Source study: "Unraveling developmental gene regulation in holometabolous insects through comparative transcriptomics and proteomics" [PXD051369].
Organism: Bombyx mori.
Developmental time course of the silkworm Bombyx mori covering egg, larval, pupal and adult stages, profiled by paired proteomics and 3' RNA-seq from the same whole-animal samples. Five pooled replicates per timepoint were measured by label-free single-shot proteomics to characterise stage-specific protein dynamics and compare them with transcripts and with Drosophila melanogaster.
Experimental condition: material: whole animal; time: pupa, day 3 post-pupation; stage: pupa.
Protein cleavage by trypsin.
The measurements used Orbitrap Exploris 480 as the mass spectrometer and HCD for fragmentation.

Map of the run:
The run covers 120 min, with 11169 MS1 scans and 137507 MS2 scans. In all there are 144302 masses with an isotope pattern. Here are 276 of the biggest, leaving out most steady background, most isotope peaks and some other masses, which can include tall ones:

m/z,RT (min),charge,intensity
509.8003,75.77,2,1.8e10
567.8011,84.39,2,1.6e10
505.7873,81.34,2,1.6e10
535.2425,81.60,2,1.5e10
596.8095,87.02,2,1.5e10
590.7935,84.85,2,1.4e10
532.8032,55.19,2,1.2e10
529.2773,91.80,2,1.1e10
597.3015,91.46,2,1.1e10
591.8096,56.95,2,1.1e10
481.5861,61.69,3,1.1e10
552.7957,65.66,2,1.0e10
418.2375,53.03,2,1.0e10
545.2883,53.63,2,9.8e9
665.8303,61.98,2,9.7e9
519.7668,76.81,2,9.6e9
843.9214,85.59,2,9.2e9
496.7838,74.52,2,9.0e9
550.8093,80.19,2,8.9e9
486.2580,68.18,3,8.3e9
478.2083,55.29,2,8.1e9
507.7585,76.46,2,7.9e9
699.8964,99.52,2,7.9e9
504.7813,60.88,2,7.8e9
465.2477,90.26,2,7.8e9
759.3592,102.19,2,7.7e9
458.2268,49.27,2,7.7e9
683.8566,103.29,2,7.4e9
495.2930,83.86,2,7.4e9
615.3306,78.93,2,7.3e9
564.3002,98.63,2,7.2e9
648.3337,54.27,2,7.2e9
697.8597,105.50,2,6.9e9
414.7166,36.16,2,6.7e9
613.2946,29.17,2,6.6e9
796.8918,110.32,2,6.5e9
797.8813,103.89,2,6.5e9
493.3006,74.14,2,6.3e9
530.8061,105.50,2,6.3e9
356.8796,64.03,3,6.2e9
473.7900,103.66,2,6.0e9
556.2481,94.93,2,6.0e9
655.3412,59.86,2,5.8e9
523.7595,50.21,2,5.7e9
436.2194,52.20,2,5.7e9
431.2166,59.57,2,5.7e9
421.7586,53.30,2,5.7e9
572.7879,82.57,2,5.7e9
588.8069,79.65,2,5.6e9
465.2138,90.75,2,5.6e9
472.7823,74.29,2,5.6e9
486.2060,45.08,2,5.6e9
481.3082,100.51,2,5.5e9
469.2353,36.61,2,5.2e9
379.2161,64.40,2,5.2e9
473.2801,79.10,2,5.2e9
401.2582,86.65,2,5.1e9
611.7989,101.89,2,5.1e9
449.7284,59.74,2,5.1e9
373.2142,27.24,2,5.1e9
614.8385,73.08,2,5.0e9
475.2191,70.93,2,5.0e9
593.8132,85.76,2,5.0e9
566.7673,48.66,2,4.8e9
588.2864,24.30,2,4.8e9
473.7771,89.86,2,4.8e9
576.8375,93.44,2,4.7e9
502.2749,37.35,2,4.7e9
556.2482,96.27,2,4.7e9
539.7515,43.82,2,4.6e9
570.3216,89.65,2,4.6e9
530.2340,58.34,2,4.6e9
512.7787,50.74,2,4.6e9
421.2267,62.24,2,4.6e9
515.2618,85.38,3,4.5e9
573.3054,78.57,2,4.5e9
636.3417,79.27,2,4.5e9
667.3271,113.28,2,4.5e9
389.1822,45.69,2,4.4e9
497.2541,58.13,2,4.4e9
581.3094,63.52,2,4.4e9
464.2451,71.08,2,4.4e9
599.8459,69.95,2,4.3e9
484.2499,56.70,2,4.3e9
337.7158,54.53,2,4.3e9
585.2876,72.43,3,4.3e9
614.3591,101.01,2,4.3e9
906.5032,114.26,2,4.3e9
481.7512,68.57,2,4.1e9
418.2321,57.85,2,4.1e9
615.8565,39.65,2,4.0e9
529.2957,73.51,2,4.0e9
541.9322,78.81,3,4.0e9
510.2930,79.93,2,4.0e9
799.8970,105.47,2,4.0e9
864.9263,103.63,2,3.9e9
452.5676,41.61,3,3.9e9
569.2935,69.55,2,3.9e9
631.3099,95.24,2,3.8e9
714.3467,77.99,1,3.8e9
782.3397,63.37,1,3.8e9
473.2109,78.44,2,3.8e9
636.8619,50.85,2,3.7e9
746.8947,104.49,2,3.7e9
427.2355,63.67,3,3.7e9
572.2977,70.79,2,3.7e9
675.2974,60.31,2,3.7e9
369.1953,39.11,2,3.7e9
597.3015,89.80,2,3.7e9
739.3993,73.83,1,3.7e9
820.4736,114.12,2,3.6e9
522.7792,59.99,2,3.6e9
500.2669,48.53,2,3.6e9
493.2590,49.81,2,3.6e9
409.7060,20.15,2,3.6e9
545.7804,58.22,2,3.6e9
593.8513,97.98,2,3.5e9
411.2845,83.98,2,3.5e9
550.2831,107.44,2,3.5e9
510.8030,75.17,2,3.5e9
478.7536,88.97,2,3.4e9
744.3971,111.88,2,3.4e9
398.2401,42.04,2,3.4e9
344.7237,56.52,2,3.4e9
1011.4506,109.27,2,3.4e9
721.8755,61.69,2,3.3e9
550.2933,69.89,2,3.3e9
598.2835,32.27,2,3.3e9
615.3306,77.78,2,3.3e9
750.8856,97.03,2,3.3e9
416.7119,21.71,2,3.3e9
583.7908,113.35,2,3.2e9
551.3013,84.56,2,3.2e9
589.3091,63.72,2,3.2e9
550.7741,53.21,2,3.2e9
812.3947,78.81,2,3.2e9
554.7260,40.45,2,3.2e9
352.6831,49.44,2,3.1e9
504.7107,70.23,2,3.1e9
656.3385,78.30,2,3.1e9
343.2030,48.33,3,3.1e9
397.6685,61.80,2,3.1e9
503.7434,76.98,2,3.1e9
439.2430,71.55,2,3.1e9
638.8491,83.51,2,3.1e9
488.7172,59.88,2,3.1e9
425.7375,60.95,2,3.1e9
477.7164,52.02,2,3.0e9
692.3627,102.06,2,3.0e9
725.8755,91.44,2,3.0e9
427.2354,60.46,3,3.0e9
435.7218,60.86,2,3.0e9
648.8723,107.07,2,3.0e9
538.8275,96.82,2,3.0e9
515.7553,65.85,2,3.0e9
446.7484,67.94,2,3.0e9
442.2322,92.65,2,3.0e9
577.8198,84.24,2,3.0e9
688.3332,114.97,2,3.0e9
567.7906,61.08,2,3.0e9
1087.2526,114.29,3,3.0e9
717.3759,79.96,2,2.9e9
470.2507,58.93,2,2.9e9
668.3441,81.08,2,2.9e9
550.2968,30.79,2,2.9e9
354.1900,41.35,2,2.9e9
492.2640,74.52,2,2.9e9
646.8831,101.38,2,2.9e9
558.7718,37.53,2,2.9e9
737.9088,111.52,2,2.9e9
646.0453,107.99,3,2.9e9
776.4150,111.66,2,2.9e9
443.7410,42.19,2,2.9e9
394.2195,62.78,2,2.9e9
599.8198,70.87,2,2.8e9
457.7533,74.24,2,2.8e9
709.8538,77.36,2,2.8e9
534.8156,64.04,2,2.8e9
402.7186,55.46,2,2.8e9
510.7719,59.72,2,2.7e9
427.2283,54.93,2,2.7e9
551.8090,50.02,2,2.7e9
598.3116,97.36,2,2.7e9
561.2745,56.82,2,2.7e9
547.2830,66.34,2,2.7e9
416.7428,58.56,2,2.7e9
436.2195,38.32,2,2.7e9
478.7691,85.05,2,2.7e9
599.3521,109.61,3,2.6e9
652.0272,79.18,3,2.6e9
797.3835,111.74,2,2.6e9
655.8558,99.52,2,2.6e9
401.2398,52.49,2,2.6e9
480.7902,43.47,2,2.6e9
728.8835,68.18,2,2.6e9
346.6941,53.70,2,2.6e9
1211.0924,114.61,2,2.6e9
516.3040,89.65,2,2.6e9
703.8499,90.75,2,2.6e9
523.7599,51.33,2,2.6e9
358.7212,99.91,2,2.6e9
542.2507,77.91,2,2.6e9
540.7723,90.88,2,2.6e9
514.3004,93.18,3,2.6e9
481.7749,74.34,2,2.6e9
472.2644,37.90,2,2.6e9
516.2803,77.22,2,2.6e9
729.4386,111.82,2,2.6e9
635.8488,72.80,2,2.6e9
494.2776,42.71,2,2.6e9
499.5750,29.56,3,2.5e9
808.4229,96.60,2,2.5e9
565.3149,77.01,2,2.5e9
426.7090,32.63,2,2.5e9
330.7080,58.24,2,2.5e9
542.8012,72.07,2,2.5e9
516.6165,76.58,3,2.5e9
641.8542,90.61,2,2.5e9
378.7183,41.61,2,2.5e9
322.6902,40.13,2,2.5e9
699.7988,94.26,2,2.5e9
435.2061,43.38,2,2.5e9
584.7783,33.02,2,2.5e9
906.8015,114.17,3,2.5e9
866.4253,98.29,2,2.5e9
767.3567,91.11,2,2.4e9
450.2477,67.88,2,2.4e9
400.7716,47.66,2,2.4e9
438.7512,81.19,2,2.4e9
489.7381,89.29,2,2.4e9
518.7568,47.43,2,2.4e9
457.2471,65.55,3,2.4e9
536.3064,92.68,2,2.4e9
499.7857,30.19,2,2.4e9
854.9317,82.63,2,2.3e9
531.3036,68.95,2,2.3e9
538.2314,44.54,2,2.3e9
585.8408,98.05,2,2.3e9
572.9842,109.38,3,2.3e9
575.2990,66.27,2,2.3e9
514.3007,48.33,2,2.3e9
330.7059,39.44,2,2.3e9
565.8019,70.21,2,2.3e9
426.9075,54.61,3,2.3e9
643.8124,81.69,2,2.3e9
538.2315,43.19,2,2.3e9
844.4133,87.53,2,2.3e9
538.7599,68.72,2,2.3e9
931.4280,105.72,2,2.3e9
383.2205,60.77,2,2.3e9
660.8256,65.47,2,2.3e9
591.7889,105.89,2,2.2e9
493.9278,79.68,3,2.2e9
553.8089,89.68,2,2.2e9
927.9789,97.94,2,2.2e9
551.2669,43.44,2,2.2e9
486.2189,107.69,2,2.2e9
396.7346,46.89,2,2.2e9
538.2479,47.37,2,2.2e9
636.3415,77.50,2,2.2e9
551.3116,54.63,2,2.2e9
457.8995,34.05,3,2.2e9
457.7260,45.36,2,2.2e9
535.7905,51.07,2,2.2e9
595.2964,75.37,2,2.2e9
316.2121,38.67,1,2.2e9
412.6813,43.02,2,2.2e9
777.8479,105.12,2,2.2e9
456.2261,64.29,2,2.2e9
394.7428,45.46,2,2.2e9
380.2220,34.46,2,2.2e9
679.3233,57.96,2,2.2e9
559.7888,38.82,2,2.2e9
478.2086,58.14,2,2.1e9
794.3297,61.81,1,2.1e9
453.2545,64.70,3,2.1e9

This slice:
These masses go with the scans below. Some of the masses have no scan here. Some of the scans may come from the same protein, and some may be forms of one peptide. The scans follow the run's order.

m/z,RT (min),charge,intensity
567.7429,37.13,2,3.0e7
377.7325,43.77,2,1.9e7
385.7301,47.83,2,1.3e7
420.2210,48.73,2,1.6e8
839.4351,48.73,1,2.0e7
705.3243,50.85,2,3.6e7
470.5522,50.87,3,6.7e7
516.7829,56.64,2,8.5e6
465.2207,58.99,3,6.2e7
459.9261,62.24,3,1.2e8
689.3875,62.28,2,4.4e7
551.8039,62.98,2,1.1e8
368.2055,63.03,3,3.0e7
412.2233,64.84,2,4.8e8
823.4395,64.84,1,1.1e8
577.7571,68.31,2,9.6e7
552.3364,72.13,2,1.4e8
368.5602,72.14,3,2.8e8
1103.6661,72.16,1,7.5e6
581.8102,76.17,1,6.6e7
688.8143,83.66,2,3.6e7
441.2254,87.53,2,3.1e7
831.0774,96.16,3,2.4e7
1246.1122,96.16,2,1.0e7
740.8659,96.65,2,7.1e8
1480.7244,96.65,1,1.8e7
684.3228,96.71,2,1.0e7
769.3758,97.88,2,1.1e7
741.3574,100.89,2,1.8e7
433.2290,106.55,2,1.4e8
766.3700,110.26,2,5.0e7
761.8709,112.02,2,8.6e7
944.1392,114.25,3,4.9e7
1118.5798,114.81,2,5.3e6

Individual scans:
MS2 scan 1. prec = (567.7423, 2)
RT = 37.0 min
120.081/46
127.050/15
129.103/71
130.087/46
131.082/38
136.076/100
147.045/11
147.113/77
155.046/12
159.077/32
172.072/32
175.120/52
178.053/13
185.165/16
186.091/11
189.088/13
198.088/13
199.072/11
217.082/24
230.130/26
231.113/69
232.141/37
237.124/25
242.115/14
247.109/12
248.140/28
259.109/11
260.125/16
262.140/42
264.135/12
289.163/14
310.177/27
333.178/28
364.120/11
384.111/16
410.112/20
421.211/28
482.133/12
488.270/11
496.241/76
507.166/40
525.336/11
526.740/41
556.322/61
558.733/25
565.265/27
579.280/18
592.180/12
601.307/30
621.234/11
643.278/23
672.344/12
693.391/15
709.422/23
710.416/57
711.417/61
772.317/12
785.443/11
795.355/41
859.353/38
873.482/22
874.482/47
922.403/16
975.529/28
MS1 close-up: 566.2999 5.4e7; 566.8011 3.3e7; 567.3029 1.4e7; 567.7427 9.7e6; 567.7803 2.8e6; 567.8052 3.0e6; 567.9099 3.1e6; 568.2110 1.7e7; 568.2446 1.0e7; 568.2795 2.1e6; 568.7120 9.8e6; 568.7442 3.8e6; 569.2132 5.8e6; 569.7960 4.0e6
Labelled peaks: y1 147.113, y2 262.140, y3 333.178, y4 496.241, y5 643.278, y6 772.317, y7 859.353, y1-H2O 129.103, y1-NH3 130.087, y5-CH4SO 579.280, y7-CH4SO 795.355, b2-NH3 259.109, b5-H2O 621.234, a2 248.140, precursor-H2O(2+) 558.733, int(SEM[+15.9949]) 364.120, imm. F 120.081, imm. Y 136.076
Shortlist:
- QFSEM[+15.9949]YADK (confident)
Protein: Translation elongation factor 2 (tef2, Q1HPK6)

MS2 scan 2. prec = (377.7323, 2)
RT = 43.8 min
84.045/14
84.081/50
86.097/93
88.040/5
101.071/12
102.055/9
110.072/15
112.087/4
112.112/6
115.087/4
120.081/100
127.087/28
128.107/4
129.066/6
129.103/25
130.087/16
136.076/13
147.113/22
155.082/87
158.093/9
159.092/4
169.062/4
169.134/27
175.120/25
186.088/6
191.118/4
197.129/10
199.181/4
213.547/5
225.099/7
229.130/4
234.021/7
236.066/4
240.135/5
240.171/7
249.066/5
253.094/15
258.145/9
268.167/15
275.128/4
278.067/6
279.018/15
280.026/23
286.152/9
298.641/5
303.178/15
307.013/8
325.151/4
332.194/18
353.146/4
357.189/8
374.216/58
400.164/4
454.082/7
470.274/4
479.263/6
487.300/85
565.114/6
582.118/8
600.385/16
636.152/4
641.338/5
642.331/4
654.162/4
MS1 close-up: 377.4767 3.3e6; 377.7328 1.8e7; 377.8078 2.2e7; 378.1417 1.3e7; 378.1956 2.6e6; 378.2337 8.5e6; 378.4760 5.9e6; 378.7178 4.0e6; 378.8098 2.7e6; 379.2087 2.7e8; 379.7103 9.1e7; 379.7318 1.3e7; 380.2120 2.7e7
Labelled peaks: y1 175.120, y3 303.178, y4 374.216, y5 487.300, y6 600.385, b2 155.082, b3 268.167, y1-NH3 158.093, y2-NH3 229.130, y3-NH3 286.152, y4-NH3 357.189, y5-NH3 470.274, a2 127.087, a3 240.171, int(AG-CO) 101.071, int(AG) 129.066, imm. L/I 86.097, imm. R-NH3 112.087
Shortlist:
- [+26.0157]-AGIIAGAR (fairly confident)
Protein: Translation elongation factor 2 (tef2, Q1HPK6)

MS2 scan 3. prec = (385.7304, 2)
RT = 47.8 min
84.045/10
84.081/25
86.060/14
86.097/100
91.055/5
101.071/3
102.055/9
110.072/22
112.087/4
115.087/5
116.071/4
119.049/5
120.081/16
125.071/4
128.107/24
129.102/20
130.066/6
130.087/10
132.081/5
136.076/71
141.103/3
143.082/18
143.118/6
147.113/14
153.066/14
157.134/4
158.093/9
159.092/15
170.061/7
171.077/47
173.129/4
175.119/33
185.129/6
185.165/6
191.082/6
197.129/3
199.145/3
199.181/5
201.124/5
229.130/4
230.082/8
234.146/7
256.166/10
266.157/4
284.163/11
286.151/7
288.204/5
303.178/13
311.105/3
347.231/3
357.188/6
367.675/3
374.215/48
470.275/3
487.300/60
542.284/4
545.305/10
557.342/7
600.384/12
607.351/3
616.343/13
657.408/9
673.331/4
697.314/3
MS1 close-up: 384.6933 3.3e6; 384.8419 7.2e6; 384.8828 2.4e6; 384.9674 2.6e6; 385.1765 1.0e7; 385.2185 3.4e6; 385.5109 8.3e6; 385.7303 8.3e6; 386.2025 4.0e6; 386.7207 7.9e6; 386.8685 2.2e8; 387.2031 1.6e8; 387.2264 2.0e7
Compared with scan 2, this peptide measures about 16.00 Da heavier. Shared peaks include that scan's y1, y3, y4, y5 and y6. Moved by the same mass: that scan's b2 to 171.077, b3 to 284.163.
Labelled peaks: y1 175.119, y3 303.178, y4 374.215, y5 487.300, y6 600.384, y7 657.408, b2 171.077, b3 284.163, y1-NH3 158.093, y2-NH3 229.130, y3-NH3 286.151, y4-NH3 357.188, y5-NH3 470.275, b2-H2O 153.066, a1 86.060, a2 143.082, a3 256.166, int(IA-CO) 157.134, int(IA) 185.129, imm. L/I 86.097, imm. R-NH3 112.087
Shortlist:
- [+42.0106]-AGIIAGAR (fairly confident)
Protein: Translation elongation factor 2 (tef2, Q1HPK6)

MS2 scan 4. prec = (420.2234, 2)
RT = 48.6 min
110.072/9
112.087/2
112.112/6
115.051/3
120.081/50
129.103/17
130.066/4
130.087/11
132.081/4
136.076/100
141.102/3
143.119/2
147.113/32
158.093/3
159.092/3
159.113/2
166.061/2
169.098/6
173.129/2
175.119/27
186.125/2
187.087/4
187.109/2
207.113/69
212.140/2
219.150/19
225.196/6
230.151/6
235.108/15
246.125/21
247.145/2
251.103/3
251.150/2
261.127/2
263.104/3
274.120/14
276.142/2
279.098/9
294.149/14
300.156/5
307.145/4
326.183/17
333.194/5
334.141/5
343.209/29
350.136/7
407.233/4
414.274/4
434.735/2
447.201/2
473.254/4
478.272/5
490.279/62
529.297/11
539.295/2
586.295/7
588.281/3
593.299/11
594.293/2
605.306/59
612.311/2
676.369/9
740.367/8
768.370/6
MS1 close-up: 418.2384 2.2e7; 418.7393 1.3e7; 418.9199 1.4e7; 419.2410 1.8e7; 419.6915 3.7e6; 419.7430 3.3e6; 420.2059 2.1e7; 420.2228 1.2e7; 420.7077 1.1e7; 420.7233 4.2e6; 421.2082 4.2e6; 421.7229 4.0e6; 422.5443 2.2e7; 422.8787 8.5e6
Labelled peaks: y1 147.113, y2 294.149, y3 407.233, y4 478.272, y5 593.299, y6 740.367, b2 247.145, y1-H2O 129.103, y1-NH3 130.087, y2-CH4SO 230.151, y4-CH4SO 414.274, y5-CH4SO 529.297, y6-CH4SO 676.369, a2 219.150, int(DAI) 300.156, int(FDA) 334.141, imm. F 120.081
Shortlist:
- VFDAIM[+15.9949]K (fairly confident)
Protein: Translation elongation factor 2 (tef2, Q1HPK6)

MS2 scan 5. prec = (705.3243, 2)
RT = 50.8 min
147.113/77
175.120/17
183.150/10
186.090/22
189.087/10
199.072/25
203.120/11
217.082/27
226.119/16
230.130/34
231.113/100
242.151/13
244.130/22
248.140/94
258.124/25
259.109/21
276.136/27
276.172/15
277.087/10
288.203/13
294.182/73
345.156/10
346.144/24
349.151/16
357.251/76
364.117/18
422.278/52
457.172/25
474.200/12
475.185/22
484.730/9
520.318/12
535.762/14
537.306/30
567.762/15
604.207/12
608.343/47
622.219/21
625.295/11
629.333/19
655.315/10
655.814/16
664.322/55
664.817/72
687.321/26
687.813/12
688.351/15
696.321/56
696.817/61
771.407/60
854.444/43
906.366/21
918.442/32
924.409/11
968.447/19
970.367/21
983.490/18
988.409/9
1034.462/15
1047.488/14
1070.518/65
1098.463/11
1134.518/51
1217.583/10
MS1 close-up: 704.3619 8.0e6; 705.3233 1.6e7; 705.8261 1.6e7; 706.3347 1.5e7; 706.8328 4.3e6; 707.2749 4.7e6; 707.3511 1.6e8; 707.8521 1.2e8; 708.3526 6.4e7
Relative to scan 1, the neutral mass is about 275.16 Da heavier. Recurring here: that scan's y1. Moved by the same mass: scan 1's y2 to 537.306 (y4 here), y3 to 608.343 (y5 here), y4 to 771.407 (y6 here), y5 to 918.442 (y7 here), y6 to 1047.488 (y8 here).
Labelled peaks: y1 147.113, y2 294.182, y3 422.278, y4 537.306, y5 608.343, y6 771.407, y7 918.442, y8 1047.488, y9 1134.518, y9(2+) 567.762, b2 276.136, y2-H2O 276.172, y7-CH4SO 854.444, y8-CH4SO 983.490, y9-CH4SO 1070.518, y9-CH4SO(2+) 535.762, y10-CH4SO 1217.583, b2-H2O 258.124, b2-NH3 259.109, b3-H2O 345.156, b3-NH3 346.144, b4-H2O 474.200, b4-NH3 475.185, b5-NH3 622.219, b8-H2O 970.367, b9-H2O 1098.463, a2 248.140, precursor-H2O(2+) 696.321, precursor-NH3(2+) 696.817, int(SE-CO) 189.087, int(SE-H2O) 199.072, int(SE) 217.082, int(DK) 244.130, int(EM[+15.9949]) 277.087, int(SEM[+15.9949]) 364.117
Shortlist:
- QFSEM[+15.9949]YADKFK (confident)
Protein: Translation elongation factor 2 (tef2, Q1HPK6)

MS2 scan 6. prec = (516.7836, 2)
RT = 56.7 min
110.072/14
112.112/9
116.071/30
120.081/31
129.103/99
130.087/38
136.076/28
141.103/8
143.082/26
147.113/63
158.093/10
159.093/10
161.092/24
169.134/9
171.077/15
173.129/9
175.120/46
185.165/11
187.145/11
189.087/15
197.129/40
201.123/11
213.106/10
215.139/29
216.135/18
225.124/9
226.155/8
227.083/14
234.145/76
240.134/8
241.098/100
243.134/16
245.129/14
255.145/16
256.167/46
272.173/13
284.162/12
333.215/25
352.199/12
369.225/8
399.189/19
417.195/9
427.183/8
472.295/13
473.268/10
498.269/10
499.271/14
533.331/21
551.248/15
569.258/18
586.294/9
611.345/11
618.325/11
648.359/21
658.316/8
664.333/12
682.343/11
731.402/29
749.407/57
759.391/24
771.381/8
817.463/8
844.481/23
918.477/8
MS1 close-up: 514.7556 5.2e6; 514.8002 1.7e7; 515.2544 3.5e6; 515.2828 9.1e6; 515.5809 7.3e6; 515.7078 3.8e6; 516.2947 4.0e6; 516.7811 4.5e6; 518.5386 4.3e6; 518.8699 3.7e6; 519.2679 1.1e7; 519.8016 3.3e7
Labelled peaks: y1 147.113, y2 234.145, y3 333.215, y5 533.331, y6 648.359, y7 731.402, y8 844.481, y9(2+) 473.268, b2 189.087, y1-H2O 129.103, y1-NH3 130.087, y2-H2O 216.135, b2-H2O 171.077, b3-H2O 284.162, b6-H2O 569.258, b7-H2O 682.343, a2 161.092, int(LT[-18.0106]DS) 399.189
Shortlist:
- STLT[-18.0106]DSLVSK (leaning)
Protein: Translation elongation factor 2 (tef2, Q1HPK6), if the peptide is right

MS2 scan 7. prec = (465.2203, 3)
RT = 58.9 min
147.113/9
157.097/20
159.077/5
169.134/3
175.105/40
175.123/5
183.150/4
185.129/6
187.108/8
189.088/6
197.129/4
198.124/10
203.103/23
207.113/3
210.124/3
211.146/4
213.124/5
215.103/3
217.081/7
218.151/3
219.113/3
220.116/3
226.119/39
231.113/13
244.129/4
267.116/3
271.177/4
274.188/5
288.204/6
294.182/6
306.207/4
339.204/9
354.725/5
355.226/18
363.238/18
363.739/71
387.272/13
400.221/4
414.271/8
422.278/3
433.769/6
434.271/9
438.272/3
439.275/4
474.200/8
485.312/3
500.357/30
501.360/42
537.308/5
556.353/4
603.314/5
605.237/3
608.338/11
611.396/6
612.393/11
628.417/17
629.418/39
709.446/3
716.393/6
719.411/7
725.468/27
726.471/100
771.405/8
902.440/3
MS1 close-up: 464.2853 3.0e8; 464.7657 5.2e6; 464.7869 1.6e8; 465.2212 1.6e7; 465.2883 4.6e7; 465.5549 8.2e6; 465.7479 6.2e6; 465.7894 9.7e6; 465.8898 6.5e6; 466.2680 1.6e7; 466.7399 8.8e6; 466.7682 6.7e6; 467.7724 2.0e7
Against scan 5, the neutral mass is about 15.99 Da lighter. Shared peaks include scan 5's y1, y2, y3, y4, y5 and y6. Moved by the same mass: that scan's y7 to 902.440.
Labelled peaks: y1 147.113, y2 294.182, y3 422.278, y4 537.308, y5 608.338, y6 771.405, y7 902.440, b4-H2O 474.200, b5-H2O 605.237
Shortlist:
- QFSEMYADKFK (fairly confident)
Protein: Translation elongation factor 2 (tef2, Q1HPK6)

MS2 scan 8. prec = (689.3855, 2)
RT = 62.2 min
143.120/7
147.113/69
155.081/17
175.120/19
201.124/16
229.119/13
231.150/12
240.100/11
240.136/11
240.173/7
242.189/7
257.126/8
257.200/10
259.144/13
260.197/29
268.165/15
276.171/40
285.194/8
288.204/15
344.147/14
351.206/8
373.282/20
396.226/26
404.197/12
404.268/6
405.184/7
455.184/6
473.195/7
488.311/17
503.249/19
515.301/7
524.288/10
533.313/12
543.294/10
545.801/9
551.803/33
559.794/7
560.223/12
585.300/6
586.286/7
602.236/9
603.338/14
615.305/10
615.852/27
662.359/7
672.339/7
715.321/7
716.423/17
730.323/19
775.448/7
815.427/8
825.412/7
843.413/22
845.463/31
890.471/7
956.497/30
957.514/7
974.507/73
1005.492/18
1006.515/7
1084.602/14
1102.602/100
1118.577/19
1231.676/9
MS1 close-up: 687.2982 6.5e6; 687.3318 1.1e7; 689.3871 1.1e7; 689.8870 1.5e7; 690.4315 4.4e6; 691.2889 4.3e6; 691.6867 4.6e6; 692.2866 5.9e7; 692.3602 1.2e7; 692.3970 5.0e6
Labelled peaks: y1 147.113, y2 260.197, y3 373.282, y4 488.311, y5 603.338, y6 716.423, y7 845.463, y8 974.507, y9 1102.602, y9(2+) 551.803, y10(2+) 615.852, b2 276.171, b3 404.268, b4 533.313, b5 662.359, b7 890.471, b8 1005.492, b8(2+) 503.249, b9 1118.577, b9(2+) 559.794, b10 1231.676, y2-H2O 242.189, y8-H2O 956.497, y9-H2O 1084.602, y9-NH3(2+) 543.294, b2-NH3 259.144, b4-H2O 515.301, int(ID-CO) 201.124, int(ID) 229.119, int(KK) 257.200, int(IDD) 344.147
Shortlist:
- FKKEEIDDLLK (confident)
Protein: Translation elongation factor 2 (tef2, Q1HPK6)

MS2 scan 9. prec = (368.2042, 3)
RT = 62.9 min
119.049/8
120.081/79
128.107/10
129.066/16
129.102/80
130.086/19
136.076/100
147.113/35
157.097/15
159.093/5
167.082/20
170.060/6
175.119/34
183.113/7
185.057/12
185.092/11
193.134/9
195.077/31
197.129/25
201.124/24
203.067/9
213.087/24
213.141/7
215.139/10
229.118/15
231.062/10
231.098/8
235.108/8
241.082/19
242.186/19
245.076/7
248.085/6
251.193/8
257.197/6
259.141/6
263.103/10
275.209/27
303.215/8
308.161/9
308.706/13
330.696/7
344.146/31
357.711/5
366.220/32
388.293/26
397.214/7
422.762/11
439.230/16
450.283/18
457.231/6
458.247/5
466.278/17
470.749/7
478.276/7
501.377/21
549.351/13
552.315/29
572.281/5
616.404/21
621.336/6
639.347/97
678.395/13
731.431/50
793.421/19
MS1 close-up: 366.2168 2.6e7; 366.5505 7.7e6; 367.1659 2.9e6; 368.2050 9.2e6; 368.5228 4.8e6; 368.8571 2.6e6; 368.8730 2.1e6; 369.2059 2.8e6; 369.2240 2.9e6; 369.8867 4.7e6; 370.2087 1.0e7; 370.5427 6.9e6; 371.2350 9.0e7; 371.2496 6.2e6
Labelled peaks: y1 147.113, y2 275.209, y3 388.293, y4 501.377, y4(2+) 251.193, y5 616.404, y5(2+) 308.706, y6 731.431, y6(2+) 366.220, y7(2+) 422.762, y1-H2O 129.102, y1-NH3 130.086, y2-H2O 257.197, y8-H2O(2+) 478.276, b2-H2O 241.082, a2 231.098, int(IDD) 344.146, int(IDDL) 457.231
Shortlist:
- EEIDDLLKK (confident)
Protein: Translation elongation factor 2 (tef2, Q1HPK6)

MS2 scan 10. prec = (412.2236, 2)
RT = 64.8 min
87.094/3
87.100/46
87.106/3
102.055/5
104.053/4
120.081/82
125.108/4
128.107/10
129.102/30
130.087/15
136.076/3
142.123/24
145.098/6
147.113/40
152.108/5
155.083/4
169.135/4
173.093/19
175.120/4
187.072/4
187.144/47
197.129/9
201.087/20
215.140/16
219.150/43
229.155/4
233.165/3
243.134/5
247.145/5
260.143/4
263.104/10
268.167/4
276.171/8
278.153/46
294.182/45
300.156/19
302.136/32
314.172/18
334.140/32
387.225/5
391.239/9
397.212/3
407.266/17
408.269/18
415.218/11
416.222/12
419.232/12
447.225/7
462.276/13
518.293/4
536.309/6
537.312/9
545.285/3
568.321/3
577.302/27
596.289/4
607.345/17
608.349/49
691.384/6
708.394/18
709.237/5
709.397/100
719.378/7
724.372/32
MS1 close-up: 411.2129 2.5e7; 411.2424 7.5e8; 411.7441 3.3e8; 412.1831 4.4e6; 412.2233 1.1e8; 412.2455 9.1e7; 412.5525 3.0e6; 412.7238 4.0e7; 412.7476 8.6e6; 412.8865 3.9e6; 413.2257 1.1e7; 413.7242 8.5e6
Relative to scan 4, the neutral mass is about 16.00 Da lighter. Recurring here: that scan's b2 and y1. Moved by the same mass: that scan's y2 to 278.153, y3 to 391.239, y4 to 462.276, y5 to 577.302, y6 to 724.372.
Labelled peaks: y1 147.113, y2 278.153, y3 391.239, y4 462.276, y5 577.302, y6 724.372, b2 247.145, y1-H2O 129.102, y1-NH3 130.087, y2-H2O 260.143, a2 219.150, int(DAI) 300.156, int(FDA) 334.140, int(FDAI) 447.225, imm. M 104.053, imm. F 120.081
Shortlist:
- VFDAIMK (confident)
Protein: Translation elongation factor 2 (tef2, Q1HPK6)
Another precursor seems to contribute: ITAELFK (2+, m/z 411.24): b2 215.140, y2 294.182, y3 407.266, b4 415.218, y4 536.309, y5 607.345, y6 708.394

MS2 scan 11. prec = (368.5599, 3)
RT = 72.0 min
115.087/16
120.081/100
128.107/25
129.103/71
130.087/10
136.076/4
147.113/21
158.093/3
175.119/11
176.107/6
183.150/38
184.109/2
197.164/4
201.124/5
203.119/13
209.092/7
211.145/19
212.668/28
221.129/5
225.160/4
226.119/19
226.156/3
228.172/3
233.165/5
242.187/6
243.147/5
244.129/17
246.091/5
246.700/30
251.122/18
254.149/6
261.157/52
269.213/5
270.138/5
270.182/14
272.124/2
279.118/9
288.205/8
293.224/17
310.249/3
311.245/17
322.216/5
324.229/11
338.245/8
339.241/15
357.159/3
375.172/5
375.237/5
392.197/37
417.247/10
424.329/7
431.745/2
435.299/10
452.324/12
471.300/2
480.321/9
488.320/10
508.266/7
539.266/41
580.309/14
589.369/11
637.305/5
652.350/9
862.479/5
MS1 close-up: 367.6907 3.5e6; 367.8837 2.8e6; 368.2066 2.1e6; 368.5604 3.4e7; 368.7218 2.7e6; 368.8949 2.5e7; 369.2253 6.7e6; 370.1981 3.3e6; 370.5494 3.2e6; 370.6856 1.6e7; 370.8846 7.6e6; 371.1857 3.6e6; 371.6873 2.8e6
Labelled peaks: y1 147.113, y2 261.157, y3 392.197, y4 539.266, y4(2+) 270.138, y5 652.350, y7(2+) 431.745, b2 242.187, b3 339.241, b4 452.324, y1-H2O 129.103, y1-NH3 130.087, y2-H2O 243.147, y2-NH3 244.129, y3-NH3 375.172, b2-NH3 225.160, b3-NH3 322.216, b4-NH3 435.299, a3 311.245, a4 424.329, int(PI-CO) 183.150, int(PI) 211.145, int(KP) 226.156, int(MN) 246.091, int(FM-CO) 251.122, int(FM) 279.118, int(PIL) 324.229, int(PILF) 471.300, imm. F 120.081
Shortlist:
- IKPILFMNK (confident)
Protein: Translation elongation factor 2 (tef2, Q1HPK6)

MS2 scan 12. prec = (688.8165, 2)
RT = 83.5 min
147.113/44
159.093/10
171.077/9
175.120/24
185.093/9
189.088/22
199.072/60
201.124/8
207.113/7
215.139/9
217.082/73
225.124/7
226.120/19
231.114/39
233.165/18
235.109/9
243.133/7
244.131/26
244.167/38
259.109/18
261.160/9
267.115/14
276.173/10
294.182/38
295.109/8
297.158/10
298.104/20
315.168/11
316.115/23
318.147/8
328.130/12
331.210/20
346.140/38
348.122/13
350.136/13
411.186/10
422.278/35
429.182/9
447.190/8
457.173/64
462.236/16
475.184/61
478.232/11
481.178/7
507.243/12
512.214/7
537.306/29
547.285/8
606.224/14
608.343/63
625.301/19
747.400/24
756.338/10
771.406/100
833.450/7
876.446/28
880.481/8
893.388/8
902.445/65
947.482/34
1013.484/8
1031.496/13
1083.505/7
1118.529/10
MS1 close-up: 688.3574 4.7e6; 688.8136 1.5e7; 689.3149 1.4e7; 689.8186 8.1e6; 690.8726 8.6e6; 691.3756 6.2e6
Relative to scan 7, the neutral mass is about 17.02 Da lighter. The peaks in common include that scan's y1, y2, y3, y4, y5, y6 and y7.
Labelled peaks: y1 147.113, y2 294.182, y3 422.278, y4 537.306, y5 608.343, y6 771.406, y7 902.445, y8 1031.496, y9 1118.529, b2 259.109, b3 346.140, b4 475.184, b5 606.224, y2-H2O 276.173, y8-H2O 1013.484, y8-H2O(2+) 507.243, b3-H2O 328.130, b4-H2O 457.173, a2 231.114, a3 318.147, a4 447.190, int(SE-CO) 189.088, int(SE-H2O) 199.072, int(FS-CO) 207.113, int(SE) 217.082, int(FS) 235.109, int(DK) 244.131, int(MY-CO) 267.115, int(MY) 295.109, int(ADK) 315.168, int(SEM) 348.122, int(YAD) 350.136, int(ADKF) 462.236, int(YADK) 478.232, int(MYAD) 481.178
Shortlist:
- [-17.0265]-QFSEMYADKFK (confident)
Protein: Translation elongation factor 2 (tef2, Q1HPK6)

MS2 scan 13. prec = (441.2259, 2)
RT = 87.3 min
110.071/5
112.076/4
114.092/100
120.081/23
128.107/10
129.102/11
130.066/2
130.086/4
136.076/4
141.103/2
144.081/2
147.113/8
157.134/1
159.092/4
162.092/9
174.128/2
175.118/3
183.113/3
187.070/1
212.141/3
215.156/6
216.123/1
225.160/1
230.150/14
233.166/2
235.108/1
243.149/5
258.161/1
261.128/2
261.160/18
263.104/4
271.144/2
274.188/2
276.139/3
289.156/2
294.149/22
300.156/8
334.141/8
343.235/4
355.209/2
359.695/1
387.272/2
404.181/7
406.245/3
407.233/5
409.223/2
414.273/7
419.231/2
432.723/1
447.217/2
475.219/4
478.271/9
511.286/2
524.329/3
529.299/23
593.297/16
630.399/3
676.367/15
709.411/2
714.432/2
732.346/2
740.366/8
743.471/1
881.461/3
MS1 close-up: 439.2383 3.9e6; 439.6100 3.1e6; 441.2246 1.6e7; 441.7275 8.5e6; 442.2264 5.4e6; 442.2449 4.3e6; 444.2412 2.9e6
Relative to scan 4, this peptide measures about 42.00 Da heavier. The peaks in common include that scan's y1, y2, y3, y4, y5 and y6. Shifted by that mass: scan 4's b2 to 289.156.
Labelled peaks: y1 147.113, y2 294.149, y3 407.233, y4 478.271, y5 593.297, y6 740.366, b2 289.156, b3 404.181, b4 475.219, y1-H2O 129.102, y1-NH3 130.086, y2-CH4SO 230.150, y2-H2O 276.139, y3-CH4SO 343.235, y4-CH4SO 414.273, y5-CH4SO 529.299, y6-CH4SO 676.367, b2-H2O 271.144, a1 114.092, a2 261.160, int(DA) 187.070, int(FD-CO) 235.108, int(IM[+15.9949]) 261.128, int(FD) 263.104, int(DAI) 300.156, int(FDA) 334.141, imm. F 120.081
Shortlist:
- [+42.0106]-VFDAIM[+15.9949]K (fairly confident)
Protein: Translation elongation factor 2 (tef2, Q1HPK6)

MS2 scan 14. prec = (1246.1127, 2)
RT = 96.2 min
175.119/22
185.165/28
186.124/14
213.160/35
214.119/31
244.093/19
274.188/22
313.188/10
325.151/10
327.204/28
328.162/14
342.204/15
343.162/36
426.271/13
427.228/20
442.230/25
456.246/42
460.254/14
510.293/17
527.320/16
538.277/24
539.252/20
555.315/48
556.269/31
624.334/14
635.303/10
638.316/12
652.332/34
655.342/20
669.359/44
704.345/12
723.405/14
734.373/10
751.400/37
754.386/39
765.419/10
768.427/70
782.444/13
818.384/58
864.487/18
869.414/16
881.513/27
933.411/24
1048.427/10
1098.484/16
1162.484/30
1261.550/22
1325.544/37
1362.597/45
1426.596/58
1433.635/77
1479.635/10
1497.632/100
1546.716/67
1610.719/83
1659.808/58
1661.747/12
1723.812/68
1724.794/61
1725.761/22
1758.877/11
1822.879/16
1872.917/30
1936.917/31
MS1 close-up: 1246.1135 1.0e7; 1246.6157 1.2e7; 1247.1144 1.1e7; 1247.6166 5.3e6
Labelled peaks: y1 175.119, y2 274.188, y4 460.254, y6 704.345, y8 818.384, y9 933.411, y11 1162.484, y12 1325.544, y13 1426.596, y14 1497.632, y15 1610.719, y16 1723.812, y17 1822.879, y18 1936.917, b2 213.160, b3 342.204, b4 456.246, b5 555.315, b6 669.359, b7 768.427, b8 881.513, y8-CH4SO 754.386, y9-CH4SO 869.414, y11-CH4SO 1098.484, y12-CH4SO 1261.550, y13-CH4SO 1362.597, y14-CH4SO 1433.635, y14-H2O 1479.635, y15-CH4SO 1546.716, y16-CH4SO 1659.808, y17-CH4SO 1758.877, y18-CH4SO 1872.917, b6-NH3 652.332, b7-NH3 751.400, b8-NH3 864.487, a2 185.165, a5 527.320, int(NV-CO) 186.124, int(NV) 214.119, int(EN) 244.093, int(VNV) 313.188, int(VEN-H2O) 325.151, int(NVI) 327.204, int(NVN) 328.162, int(VEN) 343.162, int(VNVI) 426.271, int(NVNV) 427.228, int(VENV) 442.230
Shortlist:
- IVENVNVIIATYNDDGGPM[+15.9949]GEVR (confident)
Protein: Translation elongation factor 2 (tef2, Q1HPK6)

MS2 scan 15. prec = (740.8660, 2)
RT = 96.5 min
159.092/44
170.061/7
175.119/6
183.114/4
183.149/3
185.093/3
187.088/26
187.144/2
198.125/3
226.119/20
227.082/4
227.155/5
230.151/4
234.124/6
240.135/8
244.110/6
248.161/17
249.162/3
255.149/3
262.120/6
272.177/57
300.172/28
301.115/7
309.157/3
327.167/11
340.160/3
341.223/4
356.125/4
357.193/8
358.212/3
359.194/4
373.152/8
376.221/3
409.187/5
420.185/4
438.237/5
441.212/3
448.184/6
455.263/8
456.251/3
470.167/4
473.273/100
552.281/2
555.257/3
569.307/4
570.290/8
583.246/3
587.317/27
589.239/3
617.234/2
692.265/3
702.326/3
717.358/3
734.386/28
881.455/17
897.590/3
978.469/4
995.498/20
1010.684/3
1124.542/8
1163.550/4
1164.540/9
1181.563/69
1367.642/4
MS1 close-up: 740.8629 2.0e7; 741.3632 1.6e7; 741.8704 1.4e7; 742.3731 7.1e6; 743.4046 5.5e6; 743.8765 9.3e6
Labelled peaks: y2 248.161, y3 376.221, y4 473.273, y5 587.317, y6 734.386, y7 881.455, y8 995.498, y9 1124.542, y10 1181.563, y11 1367.642, b2 300.172, b3 357.193, y2-H2O 230.151, y3-H2O 358.212, y3-NH3 359.194, y4-H2O 455.263, y4-NH3 456.251, y5-H2O 569.307, y5-NH3 570.290, y6-NH3 717.358, y8-NH3 978.469, y10-H2O 1163.550, y10-NH3 1164.540, a2 272.177, int(PQ-CO) 198.125, int(PQ) 226.119, int(NF-CO) 234.124, int(WG) 244.110, int(NF) 262.120, int(GEN) 301.115, int(PQT-H2O) 309.157, int(PQT) 327.167, int(NPQ) 340.160, int(WGE) 373.152, int(NFF) 409.187, int(NPQT) 441.212, int(GENF) 448.184, imm. W 159.092
Shortlist:
- LWGENFFNPQTK (confident)
Protein: Translation elongation factor 2 (tef2, Q1HPK6)

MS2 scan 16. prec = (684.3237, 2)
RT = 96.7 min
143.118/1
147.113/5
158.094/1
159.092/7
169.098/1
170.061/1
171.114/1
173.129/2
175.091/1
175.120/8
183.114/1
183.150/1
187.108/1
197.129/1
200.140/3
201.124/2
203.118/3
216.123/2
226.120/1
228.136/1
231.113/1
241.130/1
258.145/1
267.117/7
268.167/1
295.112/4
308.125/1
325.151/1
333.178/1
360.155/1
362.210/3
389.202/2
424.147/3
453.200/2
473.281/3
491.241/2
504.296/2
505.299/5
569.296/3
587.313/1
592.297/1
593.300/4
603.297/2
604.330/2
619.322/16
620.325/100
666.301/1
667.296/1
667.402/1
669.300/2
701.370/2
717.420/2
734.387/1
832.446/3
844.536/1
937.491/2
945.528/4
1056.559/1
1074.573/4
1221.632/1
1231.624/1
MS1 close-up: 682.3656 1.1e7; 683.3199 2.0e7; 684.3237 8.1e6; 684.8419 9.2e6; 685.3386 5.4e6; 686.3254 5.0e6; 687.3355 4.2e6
Relative to scan 15, this peptide measures about 113.08 Da lighter. The peaks in common include scan 15's y4, y5 and y6.
Labelled peaks: y1 147.113, y4 473.281, y5 587.313, y6 734.387, y5-H2O 569.296, imm. W 159.092
Shortlist:
- WGENFFNPQTK (leaning)
Protein: Translation elongation factor 2 (tef2, Q1HPK6), if the peptide is right

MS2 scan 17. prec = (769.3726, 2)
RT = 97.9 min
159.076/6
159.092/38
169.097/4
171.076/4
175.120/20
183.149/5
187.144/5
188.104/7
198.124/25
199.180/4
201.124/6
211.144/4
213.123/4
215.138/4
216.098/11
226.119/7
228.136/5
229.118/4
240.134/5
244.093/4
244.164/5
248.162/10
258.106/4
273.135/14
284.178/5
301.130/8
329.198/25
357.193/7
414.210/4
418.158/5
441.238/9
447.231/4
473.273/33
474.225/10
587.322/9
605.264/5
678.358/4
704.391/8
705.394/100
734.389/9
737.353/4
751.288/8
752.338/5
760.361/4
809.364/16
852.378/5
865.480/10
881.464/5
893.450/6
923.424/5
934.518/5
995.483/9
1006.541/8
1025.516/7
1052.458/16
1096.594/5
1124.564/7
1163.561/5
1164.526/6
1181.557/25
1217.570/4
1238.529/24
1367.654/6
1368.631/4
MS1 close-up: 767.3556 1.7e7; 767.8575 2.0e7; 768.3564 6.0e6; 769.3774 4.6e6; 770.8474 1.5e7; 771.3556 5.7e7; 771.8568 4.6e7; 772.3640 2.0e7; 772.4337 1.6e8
Relative to scan 15, the neutral mass is about 57.01 Da heavier. Recurring here: scan 15's y4, y5, y6, y7, y8, y9, y10 and y11. Moved by the same mass: that scan's b2 to 357.193, b3 to 414.210.
Labelled peaks: y2 248.162, y4 473.273, y5 587.322, y6 734.389, y7 881.464, y7(2+) 441.238, y8 995.483, y9 1124.564, y10 1181.557, y11 1367.654, b2 357.193, b3 414.210, y10-H2O 1163.561, y10-NH3 1164.526, a2 329.198, precursor-H2O(2+) 760.361, imm. W 159.092
Shortlist:
- [+57.0215]-LWGENFFNPQTK (fairly confident)
Protein: Translation elongation factor 2 (tef2, Q1HPK6)

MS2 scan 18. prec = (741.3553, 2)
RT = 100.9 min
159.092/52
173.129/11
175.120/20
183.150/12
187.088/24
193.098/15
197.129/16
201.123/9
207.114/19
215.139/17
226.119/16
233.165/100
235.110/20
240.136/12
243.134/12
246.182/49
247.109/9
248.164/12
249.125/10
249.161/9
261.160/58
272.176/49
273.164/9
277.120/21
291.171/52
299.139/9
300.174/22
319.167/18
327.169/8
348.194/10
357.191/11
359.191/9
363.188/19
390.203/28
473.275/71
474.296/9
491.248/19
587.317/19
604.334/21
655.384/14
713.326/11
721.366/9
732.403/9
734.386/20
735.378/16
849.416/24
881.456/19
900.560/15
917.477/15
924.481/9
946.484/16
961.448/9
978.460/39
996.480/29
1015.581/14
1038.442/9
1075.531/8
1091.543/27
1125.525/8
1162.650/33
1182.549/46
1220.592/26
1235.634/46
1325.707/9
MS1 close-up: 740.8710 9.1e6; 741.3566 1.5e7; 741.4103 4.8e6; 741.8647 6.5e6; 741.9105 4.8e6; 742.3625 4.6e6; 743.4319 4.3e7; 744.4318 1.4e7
Against scan 15, this peptide measures about 0.98 Da heavier. Shared peaks include that scan's b2, b3, y2, y4, y5, y6 and y7. Shifted by that mass: scan 15's y8 to 996.480, y9 to 1125.525, y10 to 1182.549.
Labelled peaks: y2 248.164, y4 473.275, y5 587.317, y6 734.386, y7 881.456, y8 996.480, y9 1125.525, y10 1182.549, b2 300.174, b3 357.191, y3-NH3 359.191, y8-H2O 978.460, a2 272.176, int(PQT) 327.169, imm. W 159.092
Shortlist:
- LWGEN[+0.9840]FFNPQTK (confident)
Protein: Translation elongation factor 2 (tef2, Q1HPK6)

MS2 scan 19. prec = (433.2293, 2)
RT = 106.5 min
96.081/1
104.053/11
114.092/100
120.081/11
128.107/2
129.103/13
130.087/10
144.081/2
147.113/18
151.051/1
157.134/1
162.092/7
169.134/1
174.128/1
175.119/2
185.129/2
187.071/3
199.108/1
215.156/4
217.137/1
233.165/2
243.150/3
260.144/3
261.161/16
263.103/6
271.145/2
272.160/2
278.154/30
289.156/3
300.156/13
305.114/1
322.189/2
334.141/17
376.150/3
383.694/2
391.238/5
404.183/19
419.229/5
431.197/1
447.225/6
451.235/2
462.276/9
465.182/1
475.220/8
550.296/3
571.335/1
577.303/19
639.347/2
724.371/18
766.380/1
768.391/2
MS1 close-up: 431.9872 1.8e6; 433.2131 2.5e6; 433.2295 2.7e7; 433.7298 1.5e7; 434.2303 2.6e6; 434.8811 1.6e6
Relative to scan 13, this peptide measures about 15.99 Da lighter. The peaks in common include that scan's b2, b3, b4 and y1. Shifted by that mass: that scan's y2 to 278.154, y3 to 391.238, y4 to 462.276, y5 to 577.303, y6 to 724.371.
Labelled peaks: y1 147.113, y2 278.154, y3 391.238, y4 462.276, y5 577.303, y6 724.371, b2 289.156, b3 404.183, b4 475.220, y1-H2O 129.103, y1-NH3 130.087, y2-H2O 260.144, b2-H2O 271.145, a1 114.092, a2 261.161, a4 447.225, int(AI-CO) 157.134, int(AI) 185.129, int(DA) 187.071, int(FD) 263.103, int(DAI) 300.156, int(FDA) 334.141, int(DAIM) 431.197, imm. M 104.053, imm. F 120.081
Shortlist:
- [+42.0106]-VFDAIMK (fairly confident)
Protein: Translation elongation factor 2 (tef2, Q1HPK6)

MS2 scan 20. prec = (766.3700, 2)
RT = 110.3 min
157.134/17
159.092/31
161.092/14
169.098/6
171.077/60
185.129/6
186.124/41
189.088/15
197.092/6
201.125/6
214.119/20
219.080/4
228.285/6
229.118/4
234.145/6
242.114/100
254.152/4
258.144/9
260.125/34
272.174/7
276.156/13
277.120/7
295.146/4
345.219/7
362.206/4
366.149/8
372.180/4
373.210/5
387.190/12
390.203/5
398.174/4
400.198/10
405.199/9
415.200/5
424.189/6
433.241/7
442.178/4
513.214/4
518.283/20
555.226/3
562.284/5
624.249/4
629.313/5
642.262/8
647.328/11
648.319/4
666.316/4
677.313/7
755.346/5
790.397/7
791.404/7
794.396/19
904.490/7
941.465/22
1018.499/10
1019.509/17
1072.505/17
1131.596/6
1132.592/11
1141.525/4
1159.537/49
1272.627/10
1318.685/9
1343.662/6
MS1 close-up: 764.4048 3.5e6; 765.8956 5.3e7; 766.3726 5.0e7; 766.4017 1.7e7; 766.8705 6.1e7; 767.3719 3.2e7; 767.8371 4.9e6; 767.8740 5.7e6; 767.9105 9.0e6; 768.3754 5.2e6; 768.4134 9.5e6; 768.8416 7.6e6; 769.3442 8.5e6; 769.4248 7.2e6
Labelled peaks: y2 276.156, y3 405.199, y4 518.283, y5 647.328, y6 794.396, y7 941.465, y8 1072.505, y9 1159.537, y10 1272.627, y11 1343.662, b2 189.088, b3 260.125, b4 373.210, y2-H2O 258.144, y3-H2O 387.190, y5-H2O 629.313, y9-H2O 1141.525, b2-H2O 171.077, b3-H2O 242.114, a2 161.092, int(AI-CO) 157.134, int(AI) 185.129, int(IS) 201.125, int(SM) 219.080, int(FE) 277.120, int(FF) 295.146, int(SMF) 366.149, int(ELE) 372.180, int(FEL) 390.203, int(FFE) 424.189, int(SMFF) 513.214, int(MFFE) 555.226
Shortlist:
- STAISMFFELEEK (confident)
Protein: Translation elongation factor 2 (tef2, Q1HPK6)
Another precursor seems to contribute: NVWLDLIDEAQSK (2+, m/z 765.90): b2 214.119, y2 234.145, y3 362.206, b3 400.198, y4 433.241, y5 562.284, y6 677.313, y7 790.397, y10 1131.596

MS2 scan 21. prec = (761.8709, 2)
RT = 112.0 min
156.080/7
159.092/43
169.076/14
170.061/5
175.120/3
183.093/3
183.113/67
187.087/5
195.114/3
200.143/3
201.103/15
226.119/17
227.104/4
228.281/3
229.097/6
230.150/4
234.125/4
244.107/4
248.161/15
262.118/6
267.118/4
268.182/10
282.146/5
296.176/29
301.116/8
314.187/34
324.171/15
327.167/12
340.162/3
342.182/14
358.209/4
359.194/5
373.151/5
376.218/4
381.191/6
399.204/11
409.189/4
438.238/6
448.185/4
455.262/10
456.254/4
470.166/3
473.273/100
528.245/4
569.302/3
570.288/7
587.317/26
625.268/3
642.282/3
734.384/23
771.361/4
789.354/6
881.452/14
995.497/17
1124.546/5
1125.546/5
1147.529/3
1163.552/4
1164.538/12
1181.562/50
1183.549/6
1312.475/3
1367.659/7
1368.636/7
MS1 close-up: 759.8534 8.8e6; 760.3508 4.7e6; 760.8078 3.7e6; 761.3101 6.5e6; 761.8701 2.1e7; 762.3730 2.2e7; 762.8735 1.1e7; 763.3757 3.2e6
Against scan 17, the neutral mass is about 15.00 Da lighter. Recurring here: scan 17's y2, y4, y5, y6, y7, y8, y9 and y10. Moved by the same mass: that scan's b2 to 342.182, b3 to 399.204.
Labelled peaks: y2 248.161, y3 376.218, y4 473.273, y5 587.317, y6 734.384, y7 881.452, y8 995.497, y9 1124.546, y10 1181.562, b2 342.182, b3 399.204, b4 528.245, b5 642.282, b6 789.354, b9 1147.529, y2-H2O 230.150, y3-H2O 358.209, y3-NH3 359.194, y4-H2O 455.262, y5-H2O 569.302, y5-NH3 570.288, y10-H2O 1163.552, y10-NH3 1164.538, b2-H2O 324.171, b3-H2O 381.191, b5-NH3 625.268, a2 314.187, int(PQ) 226.119, int(NF-CO) 234.125, int(WG) 244.107, int(NF) 262.118, int(GEN) 301.116, int(PQT) 327.167, int(NPQ) 340.162, int(WGE) 373.151, int(NFF) 409.189, int(GENF) 448.185, imm. W 159.092, y9 iso1 1125.546
Shortlist:
- [+42.0106]-LWGENFFNPQTK (leaning)
Protein: Translation elongation factor 2 (tef2, Q1HPK6), if the peptide is right

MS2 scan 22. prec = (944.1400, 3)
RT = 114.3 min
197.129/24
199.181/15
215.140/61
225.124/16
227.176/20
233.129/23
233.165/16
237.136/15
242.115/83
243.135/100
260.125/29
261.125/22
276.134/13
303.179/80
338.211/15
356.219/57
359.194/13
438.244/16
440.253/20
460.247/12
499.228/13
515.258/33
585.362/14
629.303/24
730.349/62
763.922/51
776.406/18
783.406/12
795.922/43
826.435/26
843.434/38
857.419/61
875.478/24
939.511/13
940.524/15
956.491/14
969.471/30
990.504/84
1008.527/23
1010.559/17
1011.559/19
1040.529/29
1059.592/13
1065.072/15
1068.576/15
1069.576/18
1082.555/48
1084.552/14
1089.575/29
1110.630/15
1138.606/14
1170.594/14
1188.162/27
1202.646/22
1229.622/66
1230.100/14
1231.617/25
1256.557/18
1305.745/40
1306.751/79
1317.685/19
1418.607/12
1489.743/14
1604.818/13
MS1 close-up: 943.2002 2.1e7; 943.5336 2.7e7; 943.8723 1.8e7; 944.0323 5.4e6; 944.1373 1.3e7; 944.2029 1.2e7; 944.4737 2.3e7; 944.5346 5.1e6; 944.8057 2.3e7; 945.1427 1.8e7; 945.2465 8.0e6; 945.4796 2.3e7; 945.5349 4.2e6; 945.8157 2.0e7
Labelled peaks: y2 303.179, y4 515.258, y5 629.303, y6 730.349, y7 843.434, y8 990.504, y9 1089.575, y10 1202.646, y11 1317.685, b3 260.125, b5 460.247, b3-H2O 242.115
Shortlist:
- STAISMFFELEEKDLVFITNPDQR (confident)
Protein: Translation elongation factor 2 (tef2, Q1HPK6)

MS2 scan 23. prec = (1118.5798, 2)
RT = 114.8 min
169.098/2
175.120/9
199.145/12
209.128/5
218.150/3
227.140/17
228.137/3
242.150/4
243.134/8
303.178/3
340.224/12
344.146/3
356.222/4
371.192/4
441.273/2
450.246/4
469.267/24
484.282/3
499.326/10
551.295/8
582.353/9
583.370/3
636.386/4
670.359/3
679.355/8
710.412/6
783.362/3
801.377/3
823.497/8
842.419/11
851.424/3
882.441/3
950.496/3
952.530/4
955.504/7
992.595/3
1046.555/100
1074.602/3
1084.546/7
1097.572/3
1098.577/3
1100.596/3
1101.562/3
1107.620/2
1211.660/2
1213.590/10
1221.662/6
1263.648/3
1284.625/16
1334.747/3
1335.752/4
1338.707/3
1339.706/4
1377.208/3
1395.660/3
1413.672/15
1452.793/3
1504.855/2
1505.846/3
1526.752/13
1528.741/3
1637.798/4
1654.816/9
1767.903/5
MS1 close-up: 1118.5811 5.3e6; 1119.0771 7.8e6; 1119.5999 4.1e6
Labelled peaks: y1 175.120, y2 303.178, y3 450.246, y4 551.295, y5 679.355, y6 842.419, y7 955.504, y8 1084.546, y9 1213.590, y10 1284.625, y11 1413.672, y12 1526.752, y13 1654.816, y14 1767.903, b2 227.140, b3 340.224, b4 469.267, b5 582.353, b6 710.412, b7 823.497, b8 952.530, y11-H2O 1395.660, y13-NH3 1637.798, b2-H2O 209.128, b11-H2O 1263.648, a2 199.145, a4 441.273, int(LQ) 242.150, int(LE) 243.134, int(LLE) 356.222, int(ELQ) 371.192, int(LELQ) 484.282
Shortlist:
- [+42.0106]-ALLELQLEAEELYQTFQR (fairly confident)
Protein: Translation elongation factor 2 (tef2, Q1HPK6)

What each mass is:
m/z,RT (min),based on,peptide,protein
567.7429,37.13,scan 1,QFSEM[+15.9949]YADK,tef2
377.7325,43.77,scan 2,[+26.0157]-AGIIAGAR,tef2
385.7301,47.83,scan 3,[+42.0106]-AGIIAGAR,tef2
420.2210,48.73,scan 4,VFDAIM[+15.9949]K,tef2
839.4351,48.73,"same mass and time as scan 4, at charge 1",VFDAIM[+15.9949]K,tef2
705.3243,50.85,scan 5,QFSEM[+15.9949]YADKFK,tef2
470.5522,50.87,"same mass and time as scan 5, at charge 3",QFSEM[+15.9949]YADKFK,tef2
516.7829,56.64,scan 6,STLT[-18.0106]DSLVSK (uncertain),"tef2, if the peptide is right"
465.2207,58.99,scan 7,QFSEMYADKFK,tef2
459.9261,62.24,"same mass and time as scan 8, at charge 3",FKKEEIDDLLK,tef2
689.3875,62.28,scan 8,FKKEEIDDLLK,tef2
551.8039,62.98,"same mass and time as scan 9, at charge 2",EEIDDLLKK,tef2
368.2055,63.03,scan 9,EEIDDLLKK,tef2
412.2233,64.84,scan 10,VFDAIMK,tef2
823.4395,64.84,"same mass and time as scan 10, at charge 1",VFDAIMK,tef2
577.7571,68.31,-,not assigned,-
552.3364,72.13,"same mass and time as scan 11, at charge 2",IKPILFMNK,tef2
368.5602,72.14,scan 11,IKPILFMNK,tef2
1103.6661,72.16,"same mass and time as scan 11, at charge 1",IKPILFMNK,tef2
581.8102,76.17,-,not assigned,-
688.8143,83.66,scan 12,[-17.0265]-QFSEMYADKFK,tef2
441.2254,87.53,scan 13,[+42.0106]-VFDAIM[+15.9949]K,tef2
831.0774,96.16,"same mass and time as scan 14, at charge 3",IVENVNVIIATYNDDGGPM[+15.9949]GEVR,tef2
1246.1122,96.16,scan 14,IVENVNVIIATYNDDGGPM[+15.9949]GEVR,tef2
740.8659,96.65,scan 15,LWGENFFNPQTK,tef2
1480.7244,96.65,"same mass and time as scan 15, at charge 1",LWGENFFNPQTK,tef2
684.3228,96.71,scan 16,WGENFFNPQTK (uncertain),"tef2, if the peptide is right"
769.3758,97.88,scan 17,[+57.0215]-LWGENFFNPQTK,tef2
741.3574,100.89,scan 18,LWGEN[+0.9840]FFNPQTK,tef2
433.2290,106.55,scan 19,[+42.0106]-VFDAIMK,tef2
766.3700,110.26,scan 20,STAISMFFELEEK,tef2
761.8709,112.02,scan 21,[+42.0106]-LWGENFFNPQTK (uncertain),"tef2, if the peptide is right"
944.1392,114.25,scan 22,STAISMFFELEEKDLVFITNPDQR,tef2
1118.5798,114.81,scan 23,[+42.0106]-ALLELQLEAEELYQTFQR,tef2

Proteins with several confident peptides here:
- Scans 1, 2, 3, 4, 5, 7, 8, 9, 10, 11, 12, 13, 14, 15, 17, 18, 19, 20, 22 and 23: 12 peptides of Translation elongation factor 2 (tef2, Q1HPK6). These scans cover residues 43-50, 72-95, 155-163, 167-207, 230-240, 250-261 and 286-304 of its 844 residues. Scans 6, 16 and 21 may belong here too.